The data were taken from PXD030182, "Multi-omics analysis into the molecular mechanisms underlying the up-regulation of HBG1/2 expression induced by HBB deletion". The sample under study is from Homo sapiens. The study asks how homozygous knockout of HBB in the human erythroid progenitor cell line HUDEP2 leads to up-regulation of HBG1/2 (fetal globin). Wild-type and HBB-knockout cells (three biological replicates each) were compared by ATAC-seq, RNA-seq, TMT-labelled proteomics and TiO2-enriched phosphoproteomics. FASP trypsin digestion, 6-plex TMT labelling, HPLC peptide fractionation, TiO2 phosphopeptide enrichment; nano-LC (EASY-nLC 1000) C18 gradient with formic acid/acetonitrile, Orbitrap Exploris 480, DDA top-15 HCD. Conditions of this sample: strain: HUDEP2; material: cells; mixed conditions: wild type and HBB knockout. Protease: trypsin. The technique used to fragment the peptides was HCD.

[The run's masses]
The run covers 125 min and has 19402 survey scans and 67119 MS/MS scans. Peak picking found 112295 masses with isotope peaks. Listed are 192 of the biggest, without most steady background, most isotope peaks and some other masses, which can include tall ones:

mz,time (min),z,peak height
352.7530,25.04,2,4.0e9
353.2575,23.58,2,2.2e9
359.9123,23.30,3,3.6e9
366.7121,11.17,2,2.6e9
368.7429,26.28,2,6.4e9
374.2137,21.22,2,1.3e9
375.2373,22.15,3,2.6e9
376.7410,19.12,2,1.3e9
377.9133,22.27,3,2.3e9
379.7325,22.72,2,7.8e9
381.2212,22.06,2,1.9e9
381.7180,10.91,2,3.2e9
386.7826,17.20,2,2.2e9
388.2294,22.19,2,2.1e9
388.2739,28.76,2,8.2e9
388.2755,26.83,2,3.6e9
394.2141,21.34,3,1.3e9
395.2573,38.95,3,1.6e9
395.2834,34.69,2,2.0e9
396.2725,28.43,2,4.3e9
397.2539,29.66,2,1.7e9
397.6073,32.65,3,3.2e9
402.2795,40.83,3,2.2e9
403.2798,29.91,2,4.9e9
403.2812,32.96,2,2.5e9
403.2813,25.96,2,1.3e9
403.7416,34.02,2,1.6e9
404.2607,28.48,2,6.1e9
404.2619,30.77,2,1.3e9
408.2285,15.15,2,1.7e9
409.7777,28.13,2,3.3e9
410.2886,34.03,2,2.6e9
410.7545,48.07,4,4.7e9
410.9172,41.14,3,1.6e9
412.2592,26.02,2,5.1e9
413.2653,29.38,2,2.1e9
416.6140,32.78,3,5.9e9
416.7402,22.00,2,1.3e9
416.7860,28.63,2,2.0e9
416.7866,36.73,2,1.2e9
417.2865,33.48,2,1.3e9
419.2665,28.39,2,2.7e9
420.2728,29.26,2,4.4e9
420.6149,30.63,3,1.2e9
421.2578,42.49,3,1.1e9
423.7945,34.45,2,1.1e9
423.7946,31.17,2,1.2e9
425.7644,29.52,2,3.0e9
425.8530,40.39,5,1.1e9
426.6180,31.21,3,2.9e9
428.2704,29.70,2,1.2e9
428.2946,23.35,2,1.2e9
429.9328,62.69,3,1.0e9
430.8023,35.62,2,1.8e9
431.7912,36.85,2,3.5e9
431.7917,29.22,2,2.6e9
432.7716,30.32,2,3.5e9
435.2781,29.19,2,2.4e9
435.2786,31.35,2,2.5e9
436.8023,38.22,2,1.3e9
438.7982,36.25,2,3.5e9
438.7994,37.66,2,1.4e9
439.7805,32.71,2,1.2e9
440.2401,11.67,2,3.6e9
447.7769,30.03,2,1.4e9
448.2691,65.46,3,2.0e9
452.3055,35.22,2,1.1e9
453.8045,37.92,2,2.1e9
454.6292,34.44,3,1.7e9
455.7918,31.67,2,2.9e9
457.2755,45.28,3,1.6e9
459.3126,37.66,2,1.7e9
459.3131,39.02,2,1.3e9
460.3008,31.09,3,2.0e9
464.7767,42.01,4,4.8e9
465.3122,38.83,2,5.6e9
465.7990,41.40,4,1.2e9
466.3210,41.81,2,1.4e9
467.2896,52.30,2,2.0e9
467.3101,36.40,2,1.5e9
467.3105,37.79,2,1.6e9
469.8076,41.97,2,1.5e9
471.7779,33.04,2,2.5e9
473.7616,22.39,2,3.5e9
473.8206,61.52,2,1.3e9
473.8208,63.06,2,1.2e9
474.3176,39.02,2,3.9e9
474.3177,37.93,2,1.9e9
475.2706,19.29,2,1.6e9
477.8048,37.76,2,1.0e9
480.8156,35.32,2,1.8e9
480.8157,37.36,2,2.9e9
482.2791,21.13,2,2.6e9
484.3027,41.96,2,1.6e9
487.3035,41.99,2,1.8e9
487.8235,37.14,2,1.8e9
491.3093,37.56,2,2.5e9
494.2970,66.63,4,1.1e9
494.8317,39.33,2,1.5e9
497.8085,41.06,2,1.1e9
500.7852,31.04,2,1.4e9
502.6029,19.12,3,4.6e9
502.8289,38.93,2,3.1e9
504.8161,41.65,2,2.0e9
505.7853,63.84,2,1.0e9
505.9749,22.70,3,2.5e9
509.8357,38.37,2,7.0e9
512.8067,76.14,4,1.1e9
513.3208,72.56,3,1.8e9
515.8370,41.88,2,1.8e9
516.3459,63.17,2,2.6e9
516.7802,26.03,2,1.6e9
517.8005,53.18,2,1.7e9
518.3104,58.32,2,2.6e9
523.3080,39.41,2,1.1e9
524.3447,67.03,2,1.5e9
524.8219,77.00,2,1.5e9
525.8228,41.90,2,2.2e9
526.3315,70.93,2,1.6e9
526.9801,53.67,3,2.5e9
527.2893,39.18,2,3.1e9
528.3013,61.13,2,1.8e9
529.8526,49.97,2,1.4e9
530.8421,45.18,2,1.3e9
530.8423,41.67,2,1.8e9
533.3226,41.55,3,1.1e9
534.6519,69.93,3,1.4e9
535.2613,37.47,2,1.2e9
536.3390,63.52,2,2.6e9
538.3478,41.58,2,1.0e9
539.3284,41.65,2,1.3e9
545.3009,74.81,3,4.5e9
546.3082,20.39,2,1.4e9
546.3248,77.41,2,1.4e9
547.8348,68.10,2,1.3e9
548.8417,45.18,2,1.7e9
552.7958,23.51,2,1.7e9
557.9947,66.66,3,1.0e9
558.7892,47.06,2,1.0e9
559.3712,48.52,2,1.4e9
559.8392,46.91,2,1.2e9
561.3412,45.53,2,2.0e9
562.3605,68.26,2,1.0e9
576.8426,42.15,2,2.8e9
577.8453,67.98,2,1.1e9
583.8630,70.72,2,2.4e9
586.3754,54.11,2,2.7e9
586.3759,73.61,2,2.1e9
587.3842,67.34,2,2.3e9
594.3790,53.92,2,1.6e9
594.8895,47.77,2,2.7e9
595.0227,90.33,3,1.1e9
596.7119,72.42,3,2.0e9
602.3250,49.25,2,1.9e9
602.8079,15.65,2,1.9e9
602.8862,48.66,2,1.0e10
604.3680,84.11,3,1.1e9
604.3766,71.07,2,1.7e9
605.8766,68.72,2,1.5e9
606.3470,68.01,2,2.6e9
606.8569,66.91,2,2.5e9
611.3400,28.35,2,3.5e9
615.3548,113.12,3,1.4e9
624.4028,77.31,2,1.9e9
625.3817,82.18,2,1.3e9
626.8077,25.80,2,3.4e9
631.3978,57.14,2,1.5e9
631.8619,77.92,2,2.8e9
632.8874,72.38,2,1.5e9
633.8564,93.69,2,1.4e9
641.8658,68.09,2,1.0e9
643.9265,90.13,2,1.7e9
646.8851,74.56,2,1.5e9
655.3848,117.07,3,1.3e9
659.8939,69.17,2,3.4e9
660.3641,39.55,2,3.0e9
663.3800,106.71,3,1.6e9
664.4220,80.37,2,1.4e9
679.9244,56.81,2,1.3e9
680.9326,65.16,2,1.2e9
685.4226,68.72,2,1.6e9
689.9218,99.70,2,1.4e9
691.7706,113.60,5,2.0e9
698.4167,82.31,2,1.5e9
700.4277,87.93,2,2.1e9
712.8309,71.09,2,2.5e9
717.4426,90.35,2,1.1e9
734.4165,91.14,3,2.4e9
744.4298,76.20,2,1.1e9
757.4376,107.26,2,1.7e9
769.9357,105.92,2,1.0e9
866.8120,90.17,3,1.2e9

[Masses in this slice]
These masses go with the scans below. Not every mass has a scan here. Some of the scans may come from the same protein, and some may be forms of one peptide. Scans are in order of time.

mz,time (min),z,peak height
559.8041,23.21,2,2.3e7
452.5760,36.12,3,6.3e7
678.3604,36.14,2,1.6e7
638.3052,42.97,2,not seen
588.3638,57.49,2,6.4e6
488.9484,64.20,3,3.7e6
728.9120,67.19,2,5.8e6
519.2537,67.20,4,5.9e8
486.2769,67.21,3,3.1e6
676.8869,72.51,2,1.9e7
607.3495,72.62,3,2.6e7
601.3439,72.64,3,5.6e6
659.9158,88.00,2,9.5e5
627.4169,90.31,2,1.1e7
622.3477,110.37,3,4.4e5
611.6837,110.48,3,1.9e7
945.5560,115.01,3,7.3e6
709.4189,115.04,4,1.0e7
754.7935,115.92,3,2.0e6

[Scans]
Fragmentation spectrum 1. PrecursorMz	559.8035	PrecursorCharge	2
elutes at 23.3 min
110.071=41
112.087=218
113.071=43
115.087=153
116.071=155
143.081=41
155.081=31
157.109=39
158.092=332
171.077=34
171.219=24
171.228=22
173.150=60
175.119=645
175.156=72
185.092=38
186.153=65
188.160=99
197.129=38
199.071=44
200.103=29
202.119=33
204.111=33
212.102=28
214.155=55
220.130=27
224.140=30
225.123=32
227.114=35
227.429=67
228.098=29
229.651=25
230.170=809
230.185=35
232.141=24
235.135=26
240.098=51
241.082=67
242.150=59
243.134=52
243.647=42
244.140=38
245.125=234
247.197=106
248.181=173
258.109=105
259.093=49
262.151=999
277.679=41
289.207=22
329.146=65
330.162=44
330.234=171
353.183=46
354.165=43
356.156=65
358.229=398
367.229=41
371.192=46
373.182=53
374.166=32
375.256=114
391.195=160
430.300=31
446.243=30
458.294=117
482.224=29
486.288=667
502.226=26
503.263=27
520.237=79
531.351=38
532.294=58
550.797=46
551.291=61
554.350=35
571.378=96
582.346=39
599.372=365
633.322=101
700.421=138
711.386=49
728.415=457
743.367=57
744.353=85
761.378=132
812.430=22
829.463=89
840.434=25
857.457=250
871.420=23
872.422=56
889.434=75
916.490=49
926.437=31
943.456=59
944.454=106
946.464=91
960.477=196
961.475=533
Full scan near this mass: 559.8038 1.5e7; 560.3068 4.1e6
What it could be:
* [+229.1629]-QQLEESR - 0.99
Protein: Centriole and centriolar satellite protein OFD1 (OFD1, O75665) (or a close relative)
Assignments:
ion	m/z
imm. R-NH3	112.087
y1-H2O	157.109
y1-NH3	158.092
y1	175.119
internal QL-CO	214.155
internal LE-H2O	225.123
intact tag	230.170
internal EE-H2O	241.082
internal QL	242.150
internal LE	243.134
y2-H2O	244.140
y2-NH3	245.125
internal EE	259.093
y2	262.151
a1	330.234
internal QLE-H2O	353.183
b1	358.229
internal QLE	371.192
y3-H2O	373.182
y3-NH3	374.166
y3	391.195
a2	458.294
b2	486.288
y4-H2O	502.226
y4	520.237
precursor-H2O^2	550.797
precursor-NH3^2	551.291
a3	571.378
b3-NH3	582.346
b3	599.372
y5	633.322
a4	700.421
b4-NH3	711.386
b4	728.415
y6-H2O	743.367
y6-NH3	744.353
y6	761.378
a5	829.463
b5-NH3	840.434
b5	857.457

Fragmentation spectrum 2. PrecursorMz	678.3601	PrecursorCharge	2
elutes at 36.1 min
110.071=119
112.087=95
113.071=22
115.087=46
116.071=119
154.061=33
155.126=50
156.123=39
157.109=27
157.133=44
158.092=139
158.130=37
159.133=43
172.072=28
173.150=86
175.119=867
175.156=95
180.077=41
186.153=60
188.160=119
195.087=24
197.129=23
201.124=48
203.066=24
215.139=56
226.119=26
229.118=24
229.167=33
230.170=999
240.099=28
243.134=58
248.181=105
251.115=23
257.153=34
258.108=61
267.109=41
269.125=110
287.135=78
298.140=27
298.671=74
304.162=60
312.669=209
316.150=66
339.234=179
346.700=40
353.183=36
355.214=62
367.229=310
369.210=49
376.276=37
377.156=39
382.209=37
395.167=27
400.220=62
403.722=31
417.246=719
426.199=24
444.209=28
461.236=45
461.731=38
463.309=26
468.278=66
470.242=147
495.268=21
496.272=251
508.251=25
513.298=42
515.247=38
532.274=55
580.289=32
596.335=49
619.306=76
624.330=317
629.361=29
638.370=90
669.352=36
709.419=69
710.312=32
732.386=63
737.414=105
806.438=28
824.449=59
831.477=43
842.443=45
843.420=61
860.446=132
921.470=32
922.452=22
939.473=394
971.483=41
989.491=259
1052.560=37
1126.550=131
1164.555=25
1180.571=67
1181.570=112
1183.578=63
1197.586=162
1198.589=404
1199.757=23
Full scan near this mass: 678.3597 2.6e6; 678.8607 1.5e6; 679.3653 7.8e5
What it could be:
* [+229.1629]-HEQISDLER - 0.99
Protein: Tripeptidyl-peptidase 2 (TPP2, P29144)
Assignments:
ion	m/z
imm. H	110.071
imm. R-NH3	112.087
y1-H2O	157.109
y1-NH3	158.092
y1	175.119
internal IS	201.124
internal SD	203.066
internal LE-CO	215.139
internal DL	229.118
intact tag	230.170
internal EQ-H2O	240.099
internal LE	243.134
internal EQ	258.108
y2-NH3	287.135
internal ISD-H2O	298.140
y2	304.162
internal ISD	316.150
a1	339.234
b1	367.229
b4^2	369.210
y3-NH3	400.220
b5-H2O^2	403.722
y3	417.246
internal QISD	444.209
b6-H2O^2	461.236
b6-NH3^2	461.731
a2	468.278
b6^2	470.242
b2	496.272
y4-NH3	515.247
y4	532.274
a3	596.335
y5	619.306
b3	624.330
precursor-H2O^2	669.352
a4	709.419
y6	732.386
b4	737.414
b5-H2O	806.438
b5	824.449
y7-H2O	842.443
y7-NH3	843.420
y7	860.446
b6-H2O	921.470
b6-NH3	922.452
b6	939.473
y8-H2O	971.483
y8	989.491
b7	1052.560

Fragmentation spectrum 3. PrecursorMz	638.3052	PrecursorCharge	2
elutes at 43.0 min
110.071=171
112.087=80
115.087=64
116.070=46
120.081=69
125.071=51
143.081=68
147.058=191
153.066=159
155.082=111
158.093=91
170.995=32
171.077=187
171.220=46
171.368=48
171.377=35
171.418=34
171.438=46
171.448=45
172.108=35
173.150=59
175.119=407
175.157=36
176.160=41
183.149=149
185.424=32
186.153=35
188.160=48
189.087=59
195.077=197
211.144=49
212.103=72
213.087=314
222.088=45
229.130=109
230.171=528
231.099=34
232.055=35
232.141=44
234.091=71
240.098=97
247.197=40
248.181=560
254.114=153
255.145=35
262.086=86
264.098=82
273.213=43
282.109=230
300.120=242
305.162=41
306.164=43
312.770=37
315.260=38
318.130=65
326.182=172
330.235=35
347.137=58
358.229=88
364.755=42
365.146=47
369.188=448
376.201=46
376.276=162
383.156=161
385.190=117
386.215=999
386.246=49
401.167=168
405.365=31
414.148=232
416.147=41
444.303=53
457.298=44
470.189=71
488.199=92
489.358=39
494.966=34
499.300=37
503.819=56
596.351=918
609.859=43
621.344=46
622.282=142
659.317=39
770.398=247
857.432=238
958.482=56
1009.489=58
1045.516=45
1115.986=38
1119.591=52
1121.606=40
What it could be:
* [+42.0106]-STSTSC[+71.0371]PIPGGR - 0.90
Protein: Eukaryotic translation initiation factor 4E-binding protein 3 (EIF4EBP3, O60516)
Assignments:
ion	m/z
imm. R-NH3	112.087
internal PG	155.082
y1-NH3	158.093
internal TS-H2O	171.077
y1	175.119
internal PI-CO	183.149
internal TS	189.087
internal PI	211.144
internal PGG	212.103
b2-H2O	213.087
b2	231.099
y2	232.141
internal SC[+71.0371]-CO	234.091
internal SC[+71.0371]	262.086
b3-H2O	300.120
b3	318.130
y4-NH3	369.188
internal C[+71.0371]PI	385.190
y4	386.215
b4-H2O	401.167
b5-H2O	488.199
y5	499.300
y6	596.351
y7	770.398
y8	857.432
y9	958.482
y10	1045.516

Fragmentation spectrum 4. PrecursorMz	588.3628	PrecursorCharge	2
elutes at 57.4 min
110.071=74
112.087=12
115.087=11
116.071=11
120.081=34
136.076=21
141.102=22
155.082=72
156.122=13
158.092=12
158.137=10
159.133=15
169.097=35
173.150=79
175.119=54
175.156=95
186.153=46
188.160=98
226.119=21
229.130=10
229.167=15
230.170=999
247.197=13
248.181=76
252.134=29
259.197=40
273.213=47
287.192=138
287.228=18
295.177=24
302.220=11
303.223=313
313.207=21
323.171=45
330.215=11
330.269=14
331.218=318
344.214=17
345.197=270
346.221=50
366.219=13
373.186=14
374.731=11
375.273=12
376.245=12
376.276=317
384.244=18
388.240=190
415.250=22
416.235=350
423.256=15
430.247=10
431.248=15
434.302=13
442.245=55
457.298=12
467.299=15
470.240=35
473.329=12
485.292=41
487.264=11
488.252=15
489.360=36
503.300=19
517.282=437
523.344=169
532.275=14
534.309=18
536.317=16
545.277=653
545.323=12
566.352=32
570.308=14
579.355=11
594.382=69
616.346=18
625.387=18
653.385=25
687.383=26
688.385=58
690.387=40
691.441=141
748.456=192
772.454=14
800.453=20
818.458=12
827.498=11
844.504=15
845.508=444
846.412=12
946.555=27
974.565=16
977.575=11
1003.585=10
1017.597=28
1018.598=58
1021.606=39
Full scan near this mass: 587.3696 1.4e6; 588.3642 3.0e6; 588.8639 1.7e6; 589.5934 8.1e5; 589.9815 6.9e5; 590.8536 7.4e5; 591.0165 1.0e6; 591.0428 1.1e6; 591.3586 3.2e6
What it could be:
* [+229.1629]-TPGPAFK[+229.1629] - 0.98
Protein: Splicing factor ESS-2 homolog (ESS2, Q96DF8)
Assignments:
ion	m/z
imm. F	120.081
internal GPA	226.119
intact tag	230.170
internal PGP	252.134
a1	303.223
internal PGPA	323.171
b1	331.218
y4^2	346.221
y5-NH3^2	366.219
internal GPAF	373.186
y5^2	374.731
y1	376.276
y6^2	423.256
a3	457.298
internal PGPAF	470.240
b3	485.292
y2	523.344
precursor-H2O^2	579.355
y3	594.382
a5	625.387
b5	653.385
y4	691.441
y5	748.456
a6	772.454
b6	800.453
y6	845.508

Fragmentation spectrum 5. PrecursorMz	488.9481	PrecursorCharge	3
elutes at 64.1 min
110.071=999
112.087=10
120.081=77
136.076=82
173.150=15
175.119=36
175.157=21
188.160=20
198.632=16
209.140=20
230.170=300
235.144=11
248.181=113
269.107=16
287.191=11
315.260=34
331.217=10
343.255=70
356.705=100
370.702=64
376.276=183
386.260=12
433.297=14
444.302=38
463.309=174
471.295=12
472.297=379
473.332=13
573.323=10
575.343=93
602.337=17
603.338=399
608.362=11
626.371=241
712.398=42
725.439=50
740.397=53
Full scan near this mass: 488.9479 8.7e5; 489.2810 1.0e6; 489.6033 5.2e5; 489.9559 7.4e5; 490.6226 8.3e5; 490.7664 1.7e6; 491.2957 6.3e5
What it could be:
* [+229.1629]-LEMHVYSK[+229.1629] - 0.99
Protein: Cleavage and polyadenylation specificity factor subunit 3 (CPSF3, Q9UKF6)
Assignments:
ion	m/z
imm. H	110.071
imm. Y	136.076
intact tag	230.170
internal MH	269.107
a1	315.260
b1	343.255
b4^2	370.702
y1	376.276
a2	444.302
y2	463.309
b2	472.297
a3	575.343
b3	603.338
y3-H2O	608.362
y3	626.371
a4	712.398
y4	725.439
b4	740.397

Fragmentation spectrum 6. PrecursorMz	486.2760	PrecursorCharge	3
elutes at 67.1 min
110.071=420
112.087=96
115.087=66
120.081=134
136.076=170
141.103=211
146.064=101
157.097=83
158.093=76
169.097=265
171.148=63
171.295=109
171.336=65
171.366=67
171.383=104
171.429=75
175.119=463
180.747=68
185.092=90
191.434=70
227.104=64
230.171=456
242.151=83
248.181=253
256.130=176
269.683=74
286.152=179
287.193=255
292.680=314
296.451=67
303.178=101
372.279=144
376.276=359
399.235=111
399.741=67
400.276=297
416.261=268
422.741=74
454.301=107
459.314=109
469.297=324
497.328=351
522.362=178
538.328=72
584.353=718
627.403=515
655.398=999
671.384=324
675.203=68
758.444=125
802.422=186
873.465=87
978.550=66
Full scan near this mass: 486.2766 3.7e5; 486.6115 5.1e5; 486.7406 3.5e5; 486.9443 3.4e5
What it could be:
* [+229.1629]-GLSPAMSPALQR - 0.99
Protein: Splicing factor ESS-2 homolog (ESS2, Q96DF8)
Assignments:
ion	m/z
imm. R-NH3	112.087
internal PA-CO	141.103
internal SP-CO	157.097
y1-NH3	158.093
internal PA	169.097
y1	175.119
internal SP	185.092
intact tag	230.171
internal LQ	242.151
internal SPA	256.130
y2-NH3	286.152
b1	287.193
y5^2	292.680
y2	303.178
a2	372.279
y3-NH3	399.235
b2	400.276
y3	416.261
a3	459.314
b3-H2O	469.297
a5	627.403
b5	655.398
y6	671.384
y7	802.422
b7	873.465

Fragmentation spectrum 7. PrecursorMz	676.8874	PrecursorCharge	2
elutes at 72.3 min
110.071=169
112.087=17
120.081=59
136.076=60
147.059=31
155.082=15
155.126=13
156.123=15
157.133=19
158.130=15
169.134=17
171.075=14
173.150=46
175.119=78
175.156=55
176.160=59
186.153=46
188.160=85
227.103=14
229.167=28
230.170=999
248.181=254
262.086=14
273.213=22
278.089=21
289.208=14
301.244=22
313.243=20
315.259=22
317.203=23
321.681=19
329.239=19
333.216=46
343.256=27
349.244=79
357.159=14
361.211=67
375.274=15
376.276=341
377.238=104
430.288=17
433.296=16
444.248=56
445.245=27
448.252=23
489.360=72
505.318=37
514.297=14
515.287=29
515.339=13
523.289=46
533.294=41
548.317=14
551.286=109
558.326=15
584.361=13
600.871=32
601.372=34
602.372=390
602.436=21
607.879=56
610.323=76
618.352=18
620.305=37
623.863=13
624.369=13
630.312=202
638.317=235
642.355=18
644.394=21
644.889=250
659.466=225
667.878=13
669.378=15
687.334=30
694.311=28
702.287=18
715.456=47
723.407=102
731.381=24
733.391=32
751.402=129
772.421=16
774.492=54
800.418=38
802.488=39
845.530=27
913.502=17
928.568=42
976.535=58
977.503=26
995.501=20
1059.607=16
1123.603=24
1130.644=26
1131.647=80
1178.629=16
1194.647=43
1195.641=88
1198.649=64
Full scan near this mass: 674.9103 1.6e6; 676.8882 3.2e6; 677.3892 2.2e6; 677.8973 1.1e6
What it could be:
* [+229.1629]-FC[+71.0371]SLPEK[+229.1629] - 0.90
Protein: Tripeptidyl-peptidase 2 (TPP2, P29144)
Assignments:
ion	m/z
imm. F	120.081
intact tag	230.170
a1	349.244
y1	376.276
b1	377.238
y2	505.318
a2	523.289
b2	551.286
y3-H2O	584.361
y3	602.372
a3	610.323
b3-H2O	620.305
b3	638.317
precursor-H2O^2	667.878
y4	715.456
a4	723.407
b4-H2O	733.391
b4	751.402
y5	802.488
y6	976.535
b6	977.503

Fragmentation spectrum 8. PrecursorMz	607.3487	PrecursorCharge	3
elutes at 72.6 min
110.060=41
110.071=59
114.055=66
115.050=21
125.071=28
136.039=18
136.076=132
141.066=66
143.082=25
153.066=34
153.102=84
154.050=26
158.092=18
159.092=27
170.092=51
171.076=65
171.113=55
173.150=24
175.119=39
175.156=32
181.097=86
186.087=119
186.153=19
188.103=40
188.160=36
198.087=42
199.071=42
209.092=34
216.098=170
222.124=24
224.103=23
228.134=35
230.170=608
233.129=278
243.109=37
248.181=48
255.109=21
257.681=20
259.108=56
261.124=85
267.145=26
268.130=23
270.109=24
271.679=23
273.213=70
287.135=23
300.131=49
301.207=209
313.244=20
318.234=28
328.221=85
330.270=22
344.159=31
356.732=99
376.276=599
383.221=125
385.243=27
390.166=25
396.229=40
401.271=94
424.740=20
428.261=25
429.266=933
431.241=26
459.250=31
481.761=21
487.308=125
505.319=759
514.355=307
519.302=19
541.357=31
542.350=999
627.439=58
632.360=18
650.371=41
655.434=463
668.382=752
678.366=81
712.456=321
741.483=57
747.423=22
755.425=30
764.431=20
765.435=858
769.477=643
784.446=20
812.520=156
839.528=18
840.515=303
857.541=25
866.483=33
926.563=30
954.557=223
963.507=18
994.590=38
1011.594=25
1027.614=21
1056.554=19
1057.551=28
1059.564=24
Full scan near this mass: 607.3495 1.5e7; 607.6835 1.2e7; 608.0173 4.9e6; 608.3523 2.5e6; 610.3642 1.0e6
What it could be:
* [+229.1629]-AQILGGANTPYEK[+229.1629] - 0.99
Protein: Ubiquitin-conjugating enzyme E2 T (UBE2T, Q9NPD8)
Assignments:
ion	m/z
internal GG	115.050
imm. Y	136.076
internal AN-CO	158.092
internal LG	171.113
internal AN	186.087
internal NT-CO	188.103
internal NT-H2O	198.087
internal NT	216.098
internal LGG	228.134
intact tag	230.170
internal PY-CO	233.129
internal GAN	243.109
internal PY	261.124
a1	273.213
internal ANT	287.135
internal GGAN	300.131
b1	301.207
internal GANT	344.159
y1	376.276
y4^2	383.221
internal PYE	390.166
a2	401.271
y5-H2O^2	424.740
b2	429.266
y6-H2O^2	481.761
y2-H2O	487.308
y2	505.319
a3	514.355
b3	542.350
a4	627.439
y3-H2O	650.371
b4	655.434
y3	668.382
b5	712.456
a6	741.483
y4-H2O	747.423
y4	765.435
b6	769.477
a7	812.520
b7	840.515
y5	866.483
a8	926.563
b8	954.557
y6-NH3	963.507

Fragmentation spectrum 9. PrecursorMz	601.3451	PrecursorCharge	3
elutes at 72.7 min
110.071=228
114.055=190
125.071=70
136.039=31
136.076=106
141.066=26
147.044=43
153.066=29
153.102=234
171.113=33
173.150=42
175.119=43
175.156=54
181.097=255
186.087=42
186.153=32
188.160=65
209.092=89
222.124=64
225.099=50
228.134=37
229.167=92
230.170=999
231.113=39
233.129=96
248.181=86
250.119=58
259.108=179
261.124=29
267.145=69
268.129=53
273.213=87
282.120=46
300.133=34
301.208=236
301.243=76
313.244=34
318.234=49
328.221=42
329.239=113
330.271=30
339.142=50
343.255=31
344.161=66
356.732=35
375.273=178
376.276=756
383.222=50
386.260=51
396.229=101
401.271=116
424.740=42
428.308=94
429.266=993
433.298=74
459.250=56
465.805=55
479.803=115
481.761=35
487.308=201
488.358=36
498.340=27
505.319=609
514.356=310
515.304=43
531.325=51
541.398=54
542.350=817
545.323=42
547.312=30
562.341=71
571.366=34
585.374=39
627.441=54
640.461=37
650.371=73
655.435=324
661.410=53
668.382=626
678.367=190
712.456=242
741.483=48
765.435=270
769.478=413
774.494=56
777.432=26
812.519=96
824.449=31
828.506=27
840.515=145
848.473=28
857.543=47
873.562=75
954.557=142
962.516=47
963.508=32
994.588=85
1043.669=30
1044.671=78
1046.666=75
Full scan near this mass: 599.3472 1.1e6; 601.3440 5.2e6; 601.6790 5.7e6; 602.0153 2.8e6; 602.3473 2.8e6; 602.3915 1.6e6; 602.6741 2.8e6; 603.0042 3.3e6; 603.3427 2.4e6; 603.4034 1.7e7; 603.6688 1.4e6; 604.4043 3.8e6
Against scan 8, the neutral mass is about 18.01 Da lighter. Shared peaks include scan 8's b6, b7, b8, y1, y2, y3, y4 and y4^2. Shifted by that mass: scan 8's y5 to 848.473.
What it could be:
* [+229.1629]-AQILGGANT[-18.0106]PYEK[+229.1629] - 0.90
Protein: Ubiquitin-conjugating enzyme E2 T (UBE2T, Q9NPD8)
Assignments:
ion	m/z
imm. Y	136.076
internal T[-18.0106]P-CO	153.102
internal LG	171.113
internal T[-18.0106]P	181.097
internal AN	186.087
internal LGG	228.134
intact tag	230.170
internal PY-CO	233.129
internal PY	261.124
a1	273.213
internal GGAN	300.133
b1	301.208
internal T[-18.0106]PY	344.161
y1	376.276
y4^2	383.222
a2	401.271
y5^2	424.740
b2	429.266
y6^2	481.761
y2-H2O	487.308
y2	505.319
a3	514.356
b3	542.350
a4	627.441
y3-H2O	650.371
b4	655.435
y3	668.382
b5	712.456
a6	741.483
y4	765.435
b6	769.478
a7	812.519
b7	840.515
y5	848.473
b8	954.557
y6	962.516

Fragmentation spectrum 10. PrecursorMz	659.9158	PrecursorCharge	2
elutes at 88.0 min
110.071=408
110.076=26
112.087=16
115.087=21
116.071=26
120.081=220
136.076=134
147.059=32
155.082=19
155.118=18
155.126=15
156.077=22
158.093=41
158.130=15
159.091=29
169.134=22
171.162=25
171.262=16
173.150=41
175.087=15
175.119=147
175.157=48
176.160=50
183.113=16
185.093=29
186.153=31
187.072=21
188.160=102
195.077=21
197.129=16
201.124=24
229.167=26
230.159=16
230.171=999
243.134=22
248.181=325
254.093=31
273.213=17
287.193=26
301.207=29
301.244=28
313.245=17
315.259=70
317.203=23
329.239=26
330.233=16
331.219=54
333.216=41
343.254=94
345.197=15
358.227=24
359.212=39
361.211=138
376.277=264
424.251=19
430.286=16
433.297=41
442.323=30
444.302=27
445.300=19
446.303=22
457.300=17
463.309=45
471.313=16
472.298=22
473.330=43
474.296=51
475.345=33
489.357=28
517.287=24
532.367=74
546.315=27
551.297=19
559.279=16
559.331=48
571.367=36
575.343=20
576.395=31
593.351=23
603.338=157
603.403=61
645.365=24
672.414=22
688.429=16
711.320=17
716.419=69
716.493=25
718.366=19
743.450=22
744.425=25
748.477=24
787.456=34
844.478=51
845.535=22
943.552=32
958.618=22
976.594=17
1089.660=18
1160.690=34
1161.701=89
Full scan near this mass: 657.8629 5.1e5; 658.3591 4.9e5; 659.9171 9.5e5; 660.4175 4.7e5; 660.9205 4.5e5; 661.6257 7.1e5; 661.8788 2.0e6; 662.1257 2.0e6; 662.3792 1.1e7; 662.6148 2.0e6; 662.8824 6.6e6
What it could be:
* [+229.1629]-MIEIAGVK[+229.1629] - 0.99
Protein: Cleavage and polyadenylation specificity factor subunit 3 (CPSF3, Q9UKF6)
Assignments:
ion	m/z
intact tag	230.171
a1	333.216
b1	361.211
y1	376.277
a2	446.303
b2	474.296
y2	475.345
y3	532.367
a3	575.343
b3	603.338
y4	603.403
a4	688.429
b4	716.419
y5	716.493
b5	787.456
b6	844.478
y6	845.535
b7	943.552
y7	958.618

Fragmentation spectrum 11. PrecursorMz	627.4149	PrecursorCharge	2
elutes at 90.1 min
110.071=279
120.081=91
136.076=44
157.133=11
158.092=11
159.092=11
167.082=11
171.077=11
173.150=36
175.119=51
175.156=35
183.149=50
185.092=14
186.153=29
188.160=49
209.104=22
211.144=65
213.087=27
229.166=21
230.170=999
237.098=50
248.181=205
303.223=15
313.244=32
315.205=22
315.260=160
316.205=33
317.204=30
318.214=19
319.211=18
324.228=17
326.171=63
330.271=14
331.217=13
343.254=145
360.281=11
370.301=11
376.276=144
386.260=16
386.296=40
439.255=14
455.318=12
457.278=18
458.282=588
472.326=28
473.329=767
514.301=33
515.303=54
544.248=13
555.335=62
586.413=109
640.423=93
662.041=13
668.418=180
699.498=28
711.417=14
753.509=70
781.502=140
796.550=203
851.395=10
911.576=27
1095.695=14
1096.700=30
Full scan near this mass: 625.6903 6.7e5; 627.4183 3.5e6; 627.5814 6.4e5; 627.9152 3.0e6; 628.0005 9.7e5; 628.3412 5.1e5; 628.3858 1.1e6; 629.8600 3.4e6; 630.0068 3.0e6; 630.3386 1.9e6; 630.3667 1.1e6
What it could be:
* [+229.1629]-IDPLLPK[+229.1629] - 0.99
Protein: Large ribosomal subunit protein uL1m (MRPL1, Q9BYD6)
Assignments:
ion	m/z
internal PL-CO	183.149
internal DP-CO	185.092
internal PL	211.144
internal DP	213.087
intact tag	230.170
a1	315.260
internal PLL	324.228
internal DPL	326.171
b1	343.254
y1	376.276
internal DPLL	439.255
y2-H2O	455.318
b2	458.282
y2	473.329
b3	555.335
y3	586.413
a4	640.423
b4	668.418
y4	699.498
a5	753.509
b5	781.502
y5	796.550
y6	911.576

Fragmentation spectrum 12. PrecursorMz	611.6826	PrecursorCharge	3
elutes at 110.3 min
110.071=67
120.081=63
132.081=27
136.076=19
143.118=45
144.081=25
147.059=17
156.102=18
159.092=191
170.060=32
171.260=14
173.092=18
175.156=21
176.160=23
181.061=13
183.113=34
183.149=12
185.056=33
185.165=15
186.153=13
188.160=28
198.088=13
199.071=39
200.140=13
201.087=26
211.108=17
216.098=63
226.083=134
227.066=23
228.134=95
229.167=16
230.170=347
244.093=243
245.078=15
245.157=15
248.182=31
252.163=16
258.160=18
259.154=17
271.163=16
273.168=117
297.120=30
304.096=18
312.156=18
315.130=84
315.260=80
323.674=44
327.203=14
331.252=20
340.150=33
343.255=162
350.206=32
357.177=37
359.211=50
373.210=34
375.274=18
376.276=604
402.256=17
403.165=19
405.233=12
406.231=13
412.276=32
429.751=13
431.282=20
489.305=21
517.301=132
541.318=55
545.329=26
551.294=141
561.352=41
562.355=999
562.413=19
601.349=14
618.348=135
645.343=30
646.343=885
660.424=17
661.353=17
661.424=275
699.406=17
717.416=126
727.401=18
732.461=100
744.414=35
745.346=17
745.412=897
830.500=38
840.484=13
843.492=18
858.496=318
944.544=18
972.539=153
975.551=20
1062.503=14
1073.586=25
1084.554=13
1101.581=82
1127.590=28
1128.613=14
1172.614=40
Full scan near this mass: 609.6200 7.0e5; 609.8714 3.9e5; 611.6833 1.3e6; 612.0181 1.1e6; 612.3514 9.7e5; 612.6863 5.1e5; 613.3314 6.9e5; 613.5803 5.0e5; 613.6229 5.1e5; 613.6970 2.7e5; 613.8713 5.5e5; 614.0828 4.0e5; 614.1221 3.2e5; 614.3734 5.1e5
What it could be:
* [+229.1629]-IC[+71.0371]EVINEAVWK[+229.1629] - 0.90
Protein: Tripeptidyl-peptidase 2 (TPP2, P29144)
Assignments:
ion	m/z
imm. W	159.092
internal EA-CO	173.092
internal IN-CO	200.140
internal EA	201.087
internal NE-CO	216.098
internal NE-H2O	226.083
internal IN	228.134
intact tag	230.170
internal NE	244.093
y2-NH3^2	273.168
internal NEA-H2O	297.120
internal C[+71.0371]E	304.096
internal NEA	315.130
a1	315.260
internal VIN	327.203
b1	343.255
internal INE	357.177
y1	376.276
internal C[+71.0371]EV	403.165
a2	489.305
b2	517.301
y2-NH3	545.329
y2	562.355
a3	618.348
b3	646.343
y3	661.424
a4	717.416
b4-H2O	727.401
y4	732.461
b4	745.412
a5	830.500
b5-H2O	840.484
y5-H2O	843.492
b5	858.496
a6	944.544
b6	972.539
y6	975.551
a7	1073.586
b7-NH3	1084.554
b7	1101.581
b8	1172.614

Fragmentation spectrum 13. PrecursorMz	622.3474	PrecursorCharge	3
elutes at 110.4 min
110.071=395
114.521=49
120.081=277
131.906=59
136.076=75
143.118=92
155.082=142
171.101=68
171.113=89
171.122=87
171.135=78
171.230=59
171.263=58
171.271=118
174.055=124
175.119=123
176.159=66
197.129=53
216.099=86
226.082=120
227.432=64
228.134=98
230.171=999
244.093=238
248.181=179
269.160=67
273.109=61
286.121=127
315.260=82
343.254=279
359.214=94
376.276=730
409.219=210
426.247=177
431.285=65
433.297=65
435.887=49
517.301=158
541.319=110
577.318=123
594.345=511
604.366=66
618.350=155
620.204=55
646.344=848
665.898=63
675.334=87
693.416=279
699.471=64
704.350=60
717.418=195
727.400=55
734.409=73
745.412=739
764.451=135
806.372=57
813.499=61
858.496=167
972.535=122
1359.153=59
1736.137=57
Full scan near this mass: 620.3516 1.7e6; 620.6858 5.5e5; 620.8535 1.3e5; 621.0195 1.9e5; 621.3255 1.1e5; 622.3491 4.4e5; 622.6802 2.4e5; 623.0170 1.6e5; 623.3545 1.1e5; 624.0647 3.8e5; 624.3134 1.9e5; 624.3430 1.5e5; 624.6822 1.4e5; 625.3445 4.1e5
What it could be:
* [+229.1629]-IC[+71.0371]EVINEAVW[+31.9898]K[+229.1629] - 0.40
Protein: Tripeptidyl-peptidase 2 (TPP2, P29144), if the peptide is right
Assignments:
ion	m/z
internal AV-CO	143.118
internal AV	171.113
internal NE-CO	216.099
internal NE-H2O	226.082
internal IN	228.134
intact tag	230.171
internal NE	244.093
a1	315.260
b1	343.254
y1	376.276
b2	517.301
y2-NH3	577.318
y2	594.345
a3	618.350
b3	646.344
y3	693.416
a4	717.418
b4-H2O	727.400
b4	745.412
y4	764.451
b5	858.496
b6	972.535

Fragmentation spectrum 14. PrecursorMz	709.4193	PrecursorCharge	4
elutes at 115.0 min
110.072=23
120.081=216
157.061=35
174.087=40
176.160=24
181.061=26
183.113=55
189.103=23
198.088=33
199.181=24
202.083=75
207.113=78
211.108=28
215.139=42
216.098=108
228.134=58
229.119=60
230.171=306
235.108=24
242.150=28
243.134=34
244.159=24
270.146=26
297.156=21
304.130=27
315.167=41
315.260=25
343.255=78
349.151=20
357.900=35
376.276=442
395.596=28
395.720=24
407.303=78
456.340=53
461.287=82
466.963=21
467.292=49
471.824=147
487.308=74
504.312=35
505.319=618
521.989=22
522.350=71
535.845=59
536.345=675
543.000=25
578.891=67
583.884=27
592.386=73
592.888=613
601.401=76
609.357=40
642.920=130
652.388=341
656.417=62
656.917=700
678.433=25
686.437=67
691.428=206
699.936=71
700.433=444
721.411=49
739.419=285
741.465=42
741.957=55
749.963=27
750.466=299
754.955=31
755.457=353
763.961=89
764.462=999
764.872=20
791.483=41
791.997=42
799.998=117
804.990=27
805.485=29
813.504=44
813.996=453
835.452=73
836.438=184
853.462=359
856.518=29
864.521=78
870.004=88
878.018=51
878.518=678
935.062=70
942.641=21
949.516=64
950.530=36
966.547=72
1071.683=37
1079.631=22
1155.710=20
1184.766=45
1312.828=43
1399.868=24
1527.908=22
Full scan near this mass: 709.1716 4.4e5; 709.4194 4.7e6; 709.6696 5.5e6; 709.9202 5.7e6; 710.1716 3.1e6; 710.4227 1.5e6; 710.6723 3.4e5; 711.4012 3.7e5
What it could be:
* [+229.1629]-LIK[+229.1629]EELQSQVELLNSFEK[+229.1629] - 0.99
Protein: Tripeptidyl-peptidase 2 (TPP2, P29144)
Assignments:
ion	m/z
imm. F	120.081
internal NS-CO	174.087
internal QS-H2O	198.088
internal NS	202.083
internal SF-CO	207.113
internal VE-H2O	211.108
internal EL-CO	215.139
internal QS	216.098
internal QV	228.134
internal VE	229.119
intact tag	230.171
internal SF	235.108
internal LQ	242.150
internal EL	243.134
y2-H2O^2	244.159
internal SQV-H2O	297.156
internal SQV	315.167
a1	315.260
b1	343.255
internal NSF	349.151
y1	376.276
b3^2	407.303
b2	456.340
b4^2	471.824
y2-H2O	487.308
y2	505.319
b5^2	536.345
b6-H2O^2	583.884
b6^2	592.888
y3	652.388
b7^2	656.917
b8-H2O^2	691.428
b8^2	700.433
y4-H2O	721.411
y4	739.419
b9-H2O^2	755.457
b9^2	764.462
b10-H2O^2	804.990
b10-NH3^2	805.485
b10^2	813.996
y5-H2O	835.452
y5-NH3	836.438
y5	853.462
b11-NH3^2	870.004
b11^2	878.518
b12^2	935.062
b4	942.641
y6-NH3	949.516
y6	966.547
b5	1071.683
y7	1079.631
b6	1184.766
b7	1312.828
b8	1399.868
b9	1527.908

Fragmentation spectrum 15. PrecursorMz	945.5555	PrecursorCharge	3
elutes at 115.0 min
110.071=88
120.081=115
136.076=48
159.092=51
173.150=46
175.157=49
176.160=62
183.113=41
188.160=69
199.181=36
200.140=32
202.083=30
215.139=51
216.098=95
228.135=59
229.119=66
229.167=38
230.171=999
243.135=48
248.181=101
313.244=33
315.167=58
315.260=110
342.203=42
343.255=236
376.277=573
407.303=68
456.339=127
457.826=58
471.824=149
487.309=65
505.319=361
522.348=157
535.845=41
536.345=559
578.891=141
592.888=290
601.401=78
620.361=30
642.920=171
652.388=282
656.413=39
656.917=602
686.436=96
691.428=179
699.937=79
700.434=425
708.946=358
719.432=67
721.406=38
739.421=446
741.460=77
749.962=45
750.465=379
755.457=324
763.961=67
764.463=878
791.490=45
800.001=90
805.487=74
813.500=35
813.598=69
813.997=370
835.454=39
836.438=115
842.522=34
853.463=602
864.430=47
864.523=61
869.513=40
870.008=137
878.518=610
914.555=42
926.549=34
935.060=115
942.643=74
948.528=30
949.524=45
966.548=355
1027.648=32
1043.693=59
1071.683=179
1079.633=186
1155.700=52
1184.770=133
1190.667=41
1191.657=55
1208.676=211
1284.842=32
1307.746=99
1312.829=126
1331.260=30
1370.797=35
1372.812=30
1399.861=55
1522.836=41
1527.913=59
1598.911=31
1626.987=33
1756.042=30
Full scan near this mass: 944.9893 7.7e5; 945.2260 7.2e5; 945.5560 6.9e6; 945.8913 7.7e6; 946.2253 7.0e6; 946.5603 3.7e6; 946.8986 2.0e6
Same neutral mass as scan 14, at another charge and at about the same time. The peaks in common include scan 14's b12^2, y1, y2, y3, y4, y5, y6 and y7.
What it could be:
* [+229.1629]-LIK[+229.1629]EELQSQVELLNSFEK[+229.1629] - 0.99
Protein: Tripeptidyl-peptidase 2 (TPP2, P29144)
Assignments:
ion	m/z
imm. F	120.081
internal QV-CO	200.140
internal NS	202.083
internal EL-CO	215.139
internal QS	216.098
internal QV	228.135
internal VE	229.119
intact tag	230.171
internal EL	243.135
internal SQV	315.167
a1	315.260
internal VEL	342.203
b1	343.255
y1	376.277
b3^2	407.303
b2	456.339
b4^2	471.824
y2-H2O	487.309
y2	505.319
b5^2	536.345
b6^2	592.888
y3	652.388
b7^2	656.917
b8-H2O^2	691.428
b8^2	700.434
y4-H2O	721.406
y4	739.421
b9-H2O^2	755.457
b9^2	764.463
b10-NH3^2	805.487
b3	813.598
b10^2	813.997
y5-H2O	835.454
y5-NH3	836.438
y5	853.463
b11-H2O^2	869.513
b11-NH3^2	870.008
b11^2	878.518
b12-NH3^2	926.549
b12^2	935.060
b4	942.643
y6-NH3	949.524
y6	966.548
a5	1043.693
b5	1071.683
y7	1079.633
b6	1184.770
y8-H2O	1190.667
y8-NH3	1191.657
y8	1208.676
y9	1307.746
b7	1312.829
b8	1399.861
y11	1522.836
b9	1527.913
b10	1626.987
b11	1756.042

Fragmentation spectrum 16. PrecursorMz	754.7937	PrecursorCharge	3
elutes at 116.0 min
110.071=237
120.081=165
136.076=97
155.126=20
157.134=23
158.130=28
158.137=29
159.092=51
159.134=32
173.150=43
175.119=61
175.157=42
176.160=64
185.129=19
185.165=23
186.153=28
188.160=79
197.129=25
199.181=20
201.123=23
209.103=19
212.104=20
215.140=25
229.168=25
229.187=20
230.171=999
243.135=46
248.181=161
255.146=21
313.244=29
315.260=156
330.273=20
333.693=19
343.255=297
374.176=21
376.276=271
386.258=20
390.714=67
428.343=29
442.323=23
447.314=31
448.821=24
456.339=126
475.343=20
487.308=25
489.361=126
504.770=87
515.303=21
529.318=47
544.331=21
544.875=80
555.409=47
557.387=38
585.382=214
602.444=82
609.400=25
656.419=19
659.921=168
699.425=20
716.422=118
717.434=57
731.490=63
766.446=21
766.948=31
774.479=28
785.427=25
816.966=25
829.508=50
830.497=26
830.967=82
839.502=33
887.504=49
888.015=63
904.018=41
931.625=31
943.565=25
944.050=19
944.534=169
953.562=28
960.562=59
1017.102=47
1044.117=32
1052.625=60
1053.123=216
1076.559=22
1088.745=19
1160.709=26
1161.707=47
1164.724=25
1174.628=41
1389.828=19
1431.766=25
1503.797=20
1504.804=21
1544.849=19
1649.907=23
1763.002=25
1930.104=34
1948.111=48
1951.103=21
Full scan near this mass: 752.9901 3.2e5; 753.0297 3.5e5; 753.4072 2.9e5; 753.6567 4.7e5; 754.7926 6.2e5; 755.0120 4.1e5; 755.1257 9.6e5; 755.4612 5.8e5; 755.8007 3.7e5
What it could be:
* [+229.1629]-LLEMLDTEK[+229.1629]ELLK[+229.1629] - 0.99
Protein: Coiled-coil domain-containing protein 91 (CCDC91, Q7Z6B0)
Assignments:
ion	m/z
intact tag	230.171
a1	315.260
b1	343.255
internal LEM	374.176
y1	376.276
a2	428.343
b2	456.339
y2	489.361
y5^2	544.875
a3	557.387
b3	585.382
y3	602.444
y6^2	609.400
y7^2	659.921
b4	716.422
y8^2	717.434
y4	731.490
b9^2	766.446
b9^2+i	766.948
b5	829.508
y10-H2O^2	830.497
b10^2	830.967
y10^2	839.502
b11^2	887.504
y11^2	904.018
b12^2	944.050
b6	944.534
y12^2	960.562
y5	1088.745
b8	1174.628

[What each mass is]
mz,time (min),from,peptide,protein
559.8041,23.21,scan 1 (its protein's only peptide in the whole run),[+229.1629]-QQLEESR,OFD1 (or a close relative) (rests on one peptide)
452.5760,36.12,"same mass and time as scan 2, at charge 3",[+229.1629]-HEQISDLER,TPP2
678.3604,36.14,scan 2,[+229.1629]-HEQISDLER,TPP2
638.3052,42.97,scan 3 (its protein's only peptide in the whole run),[+42.0106]-STSTSC[+71.0371]PIPGGR,EIF4EBP3 (rests on one peptide)
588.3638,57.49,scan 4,[+229.1629]-TPGPAFK[+229.1629],ESS2
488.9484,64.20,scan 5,[+229.1629]-LEMHVYSK[+229.1629],CPSF3
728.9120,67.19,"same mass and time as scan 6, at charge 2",[+229.1629]-GLSPAMSPALQR,ESS2
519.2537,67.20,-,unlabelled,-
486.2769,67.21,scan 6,[+229.1629]-GLSPAMSPALQR,ESS2
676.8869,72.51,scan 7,[+229.1629]-FC[+71.0371]SLPEK[+229.1629],TPP2
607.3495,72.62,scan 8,[+229.1629]-AQILGGANTPYEK[+229.1629],UBE2T
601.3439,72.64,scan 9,[+229.1629]-AQILGGANT[-18.0106]PYEK[+229.1629],UBE2T
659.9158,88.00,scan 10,[+229.1629]-MIEIAGVK[+229.1629],CPSF3
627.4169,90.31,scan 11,[+229.1629]-IDPLLPK[+229.1629],MRPL1
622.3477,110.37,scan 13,[+229.1629]-IC[+71.0371]EVINEAVW[+31.9898]K[+229.1629] (only a guess),"TPP2, if the peptide is right"
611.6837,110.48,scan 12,[+229.1629]-IC[+71.0371]EVINEAVWK[+229.1629],TPP2
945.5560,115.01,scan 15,[+229.1629]-LIK[+229.1629]EELQSQVELLNSFEK[+229.1629],TPP2
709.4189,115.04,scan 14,[+229.1629]-LIK[+229.1629]EELQSQVELLNSFEK[+229.1629],TPP2
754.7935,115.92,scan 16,[+229.1629]-LLEMLDTEK[+229.1629]ELLK[+229.1629],CCDC91

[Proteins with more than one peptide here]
- Scans 2, 7, 12, 14 and 15: 4 peptides of Tripeptidyl-peptidase 2 (TPP2, P29144). These scans cover residues 169-186, 341-351, 709-715 and 894-902 of its 1249 residues. Scan 13 may belong here too.
- Scans 4 and 6: 2 peptides of Splicing factor ESS-2 homolog (ESS2, Q96DF8). These scans cover residues 339-345 and 389-400 of its 476 residues.
- Scans 5 and 10: 2 peptides of Cleavage and polyadenylation specificity factor subunit 3 (CPSF3, Q9UKF6). These scans cover residues 166-173 and 605-612 of its 684 residues.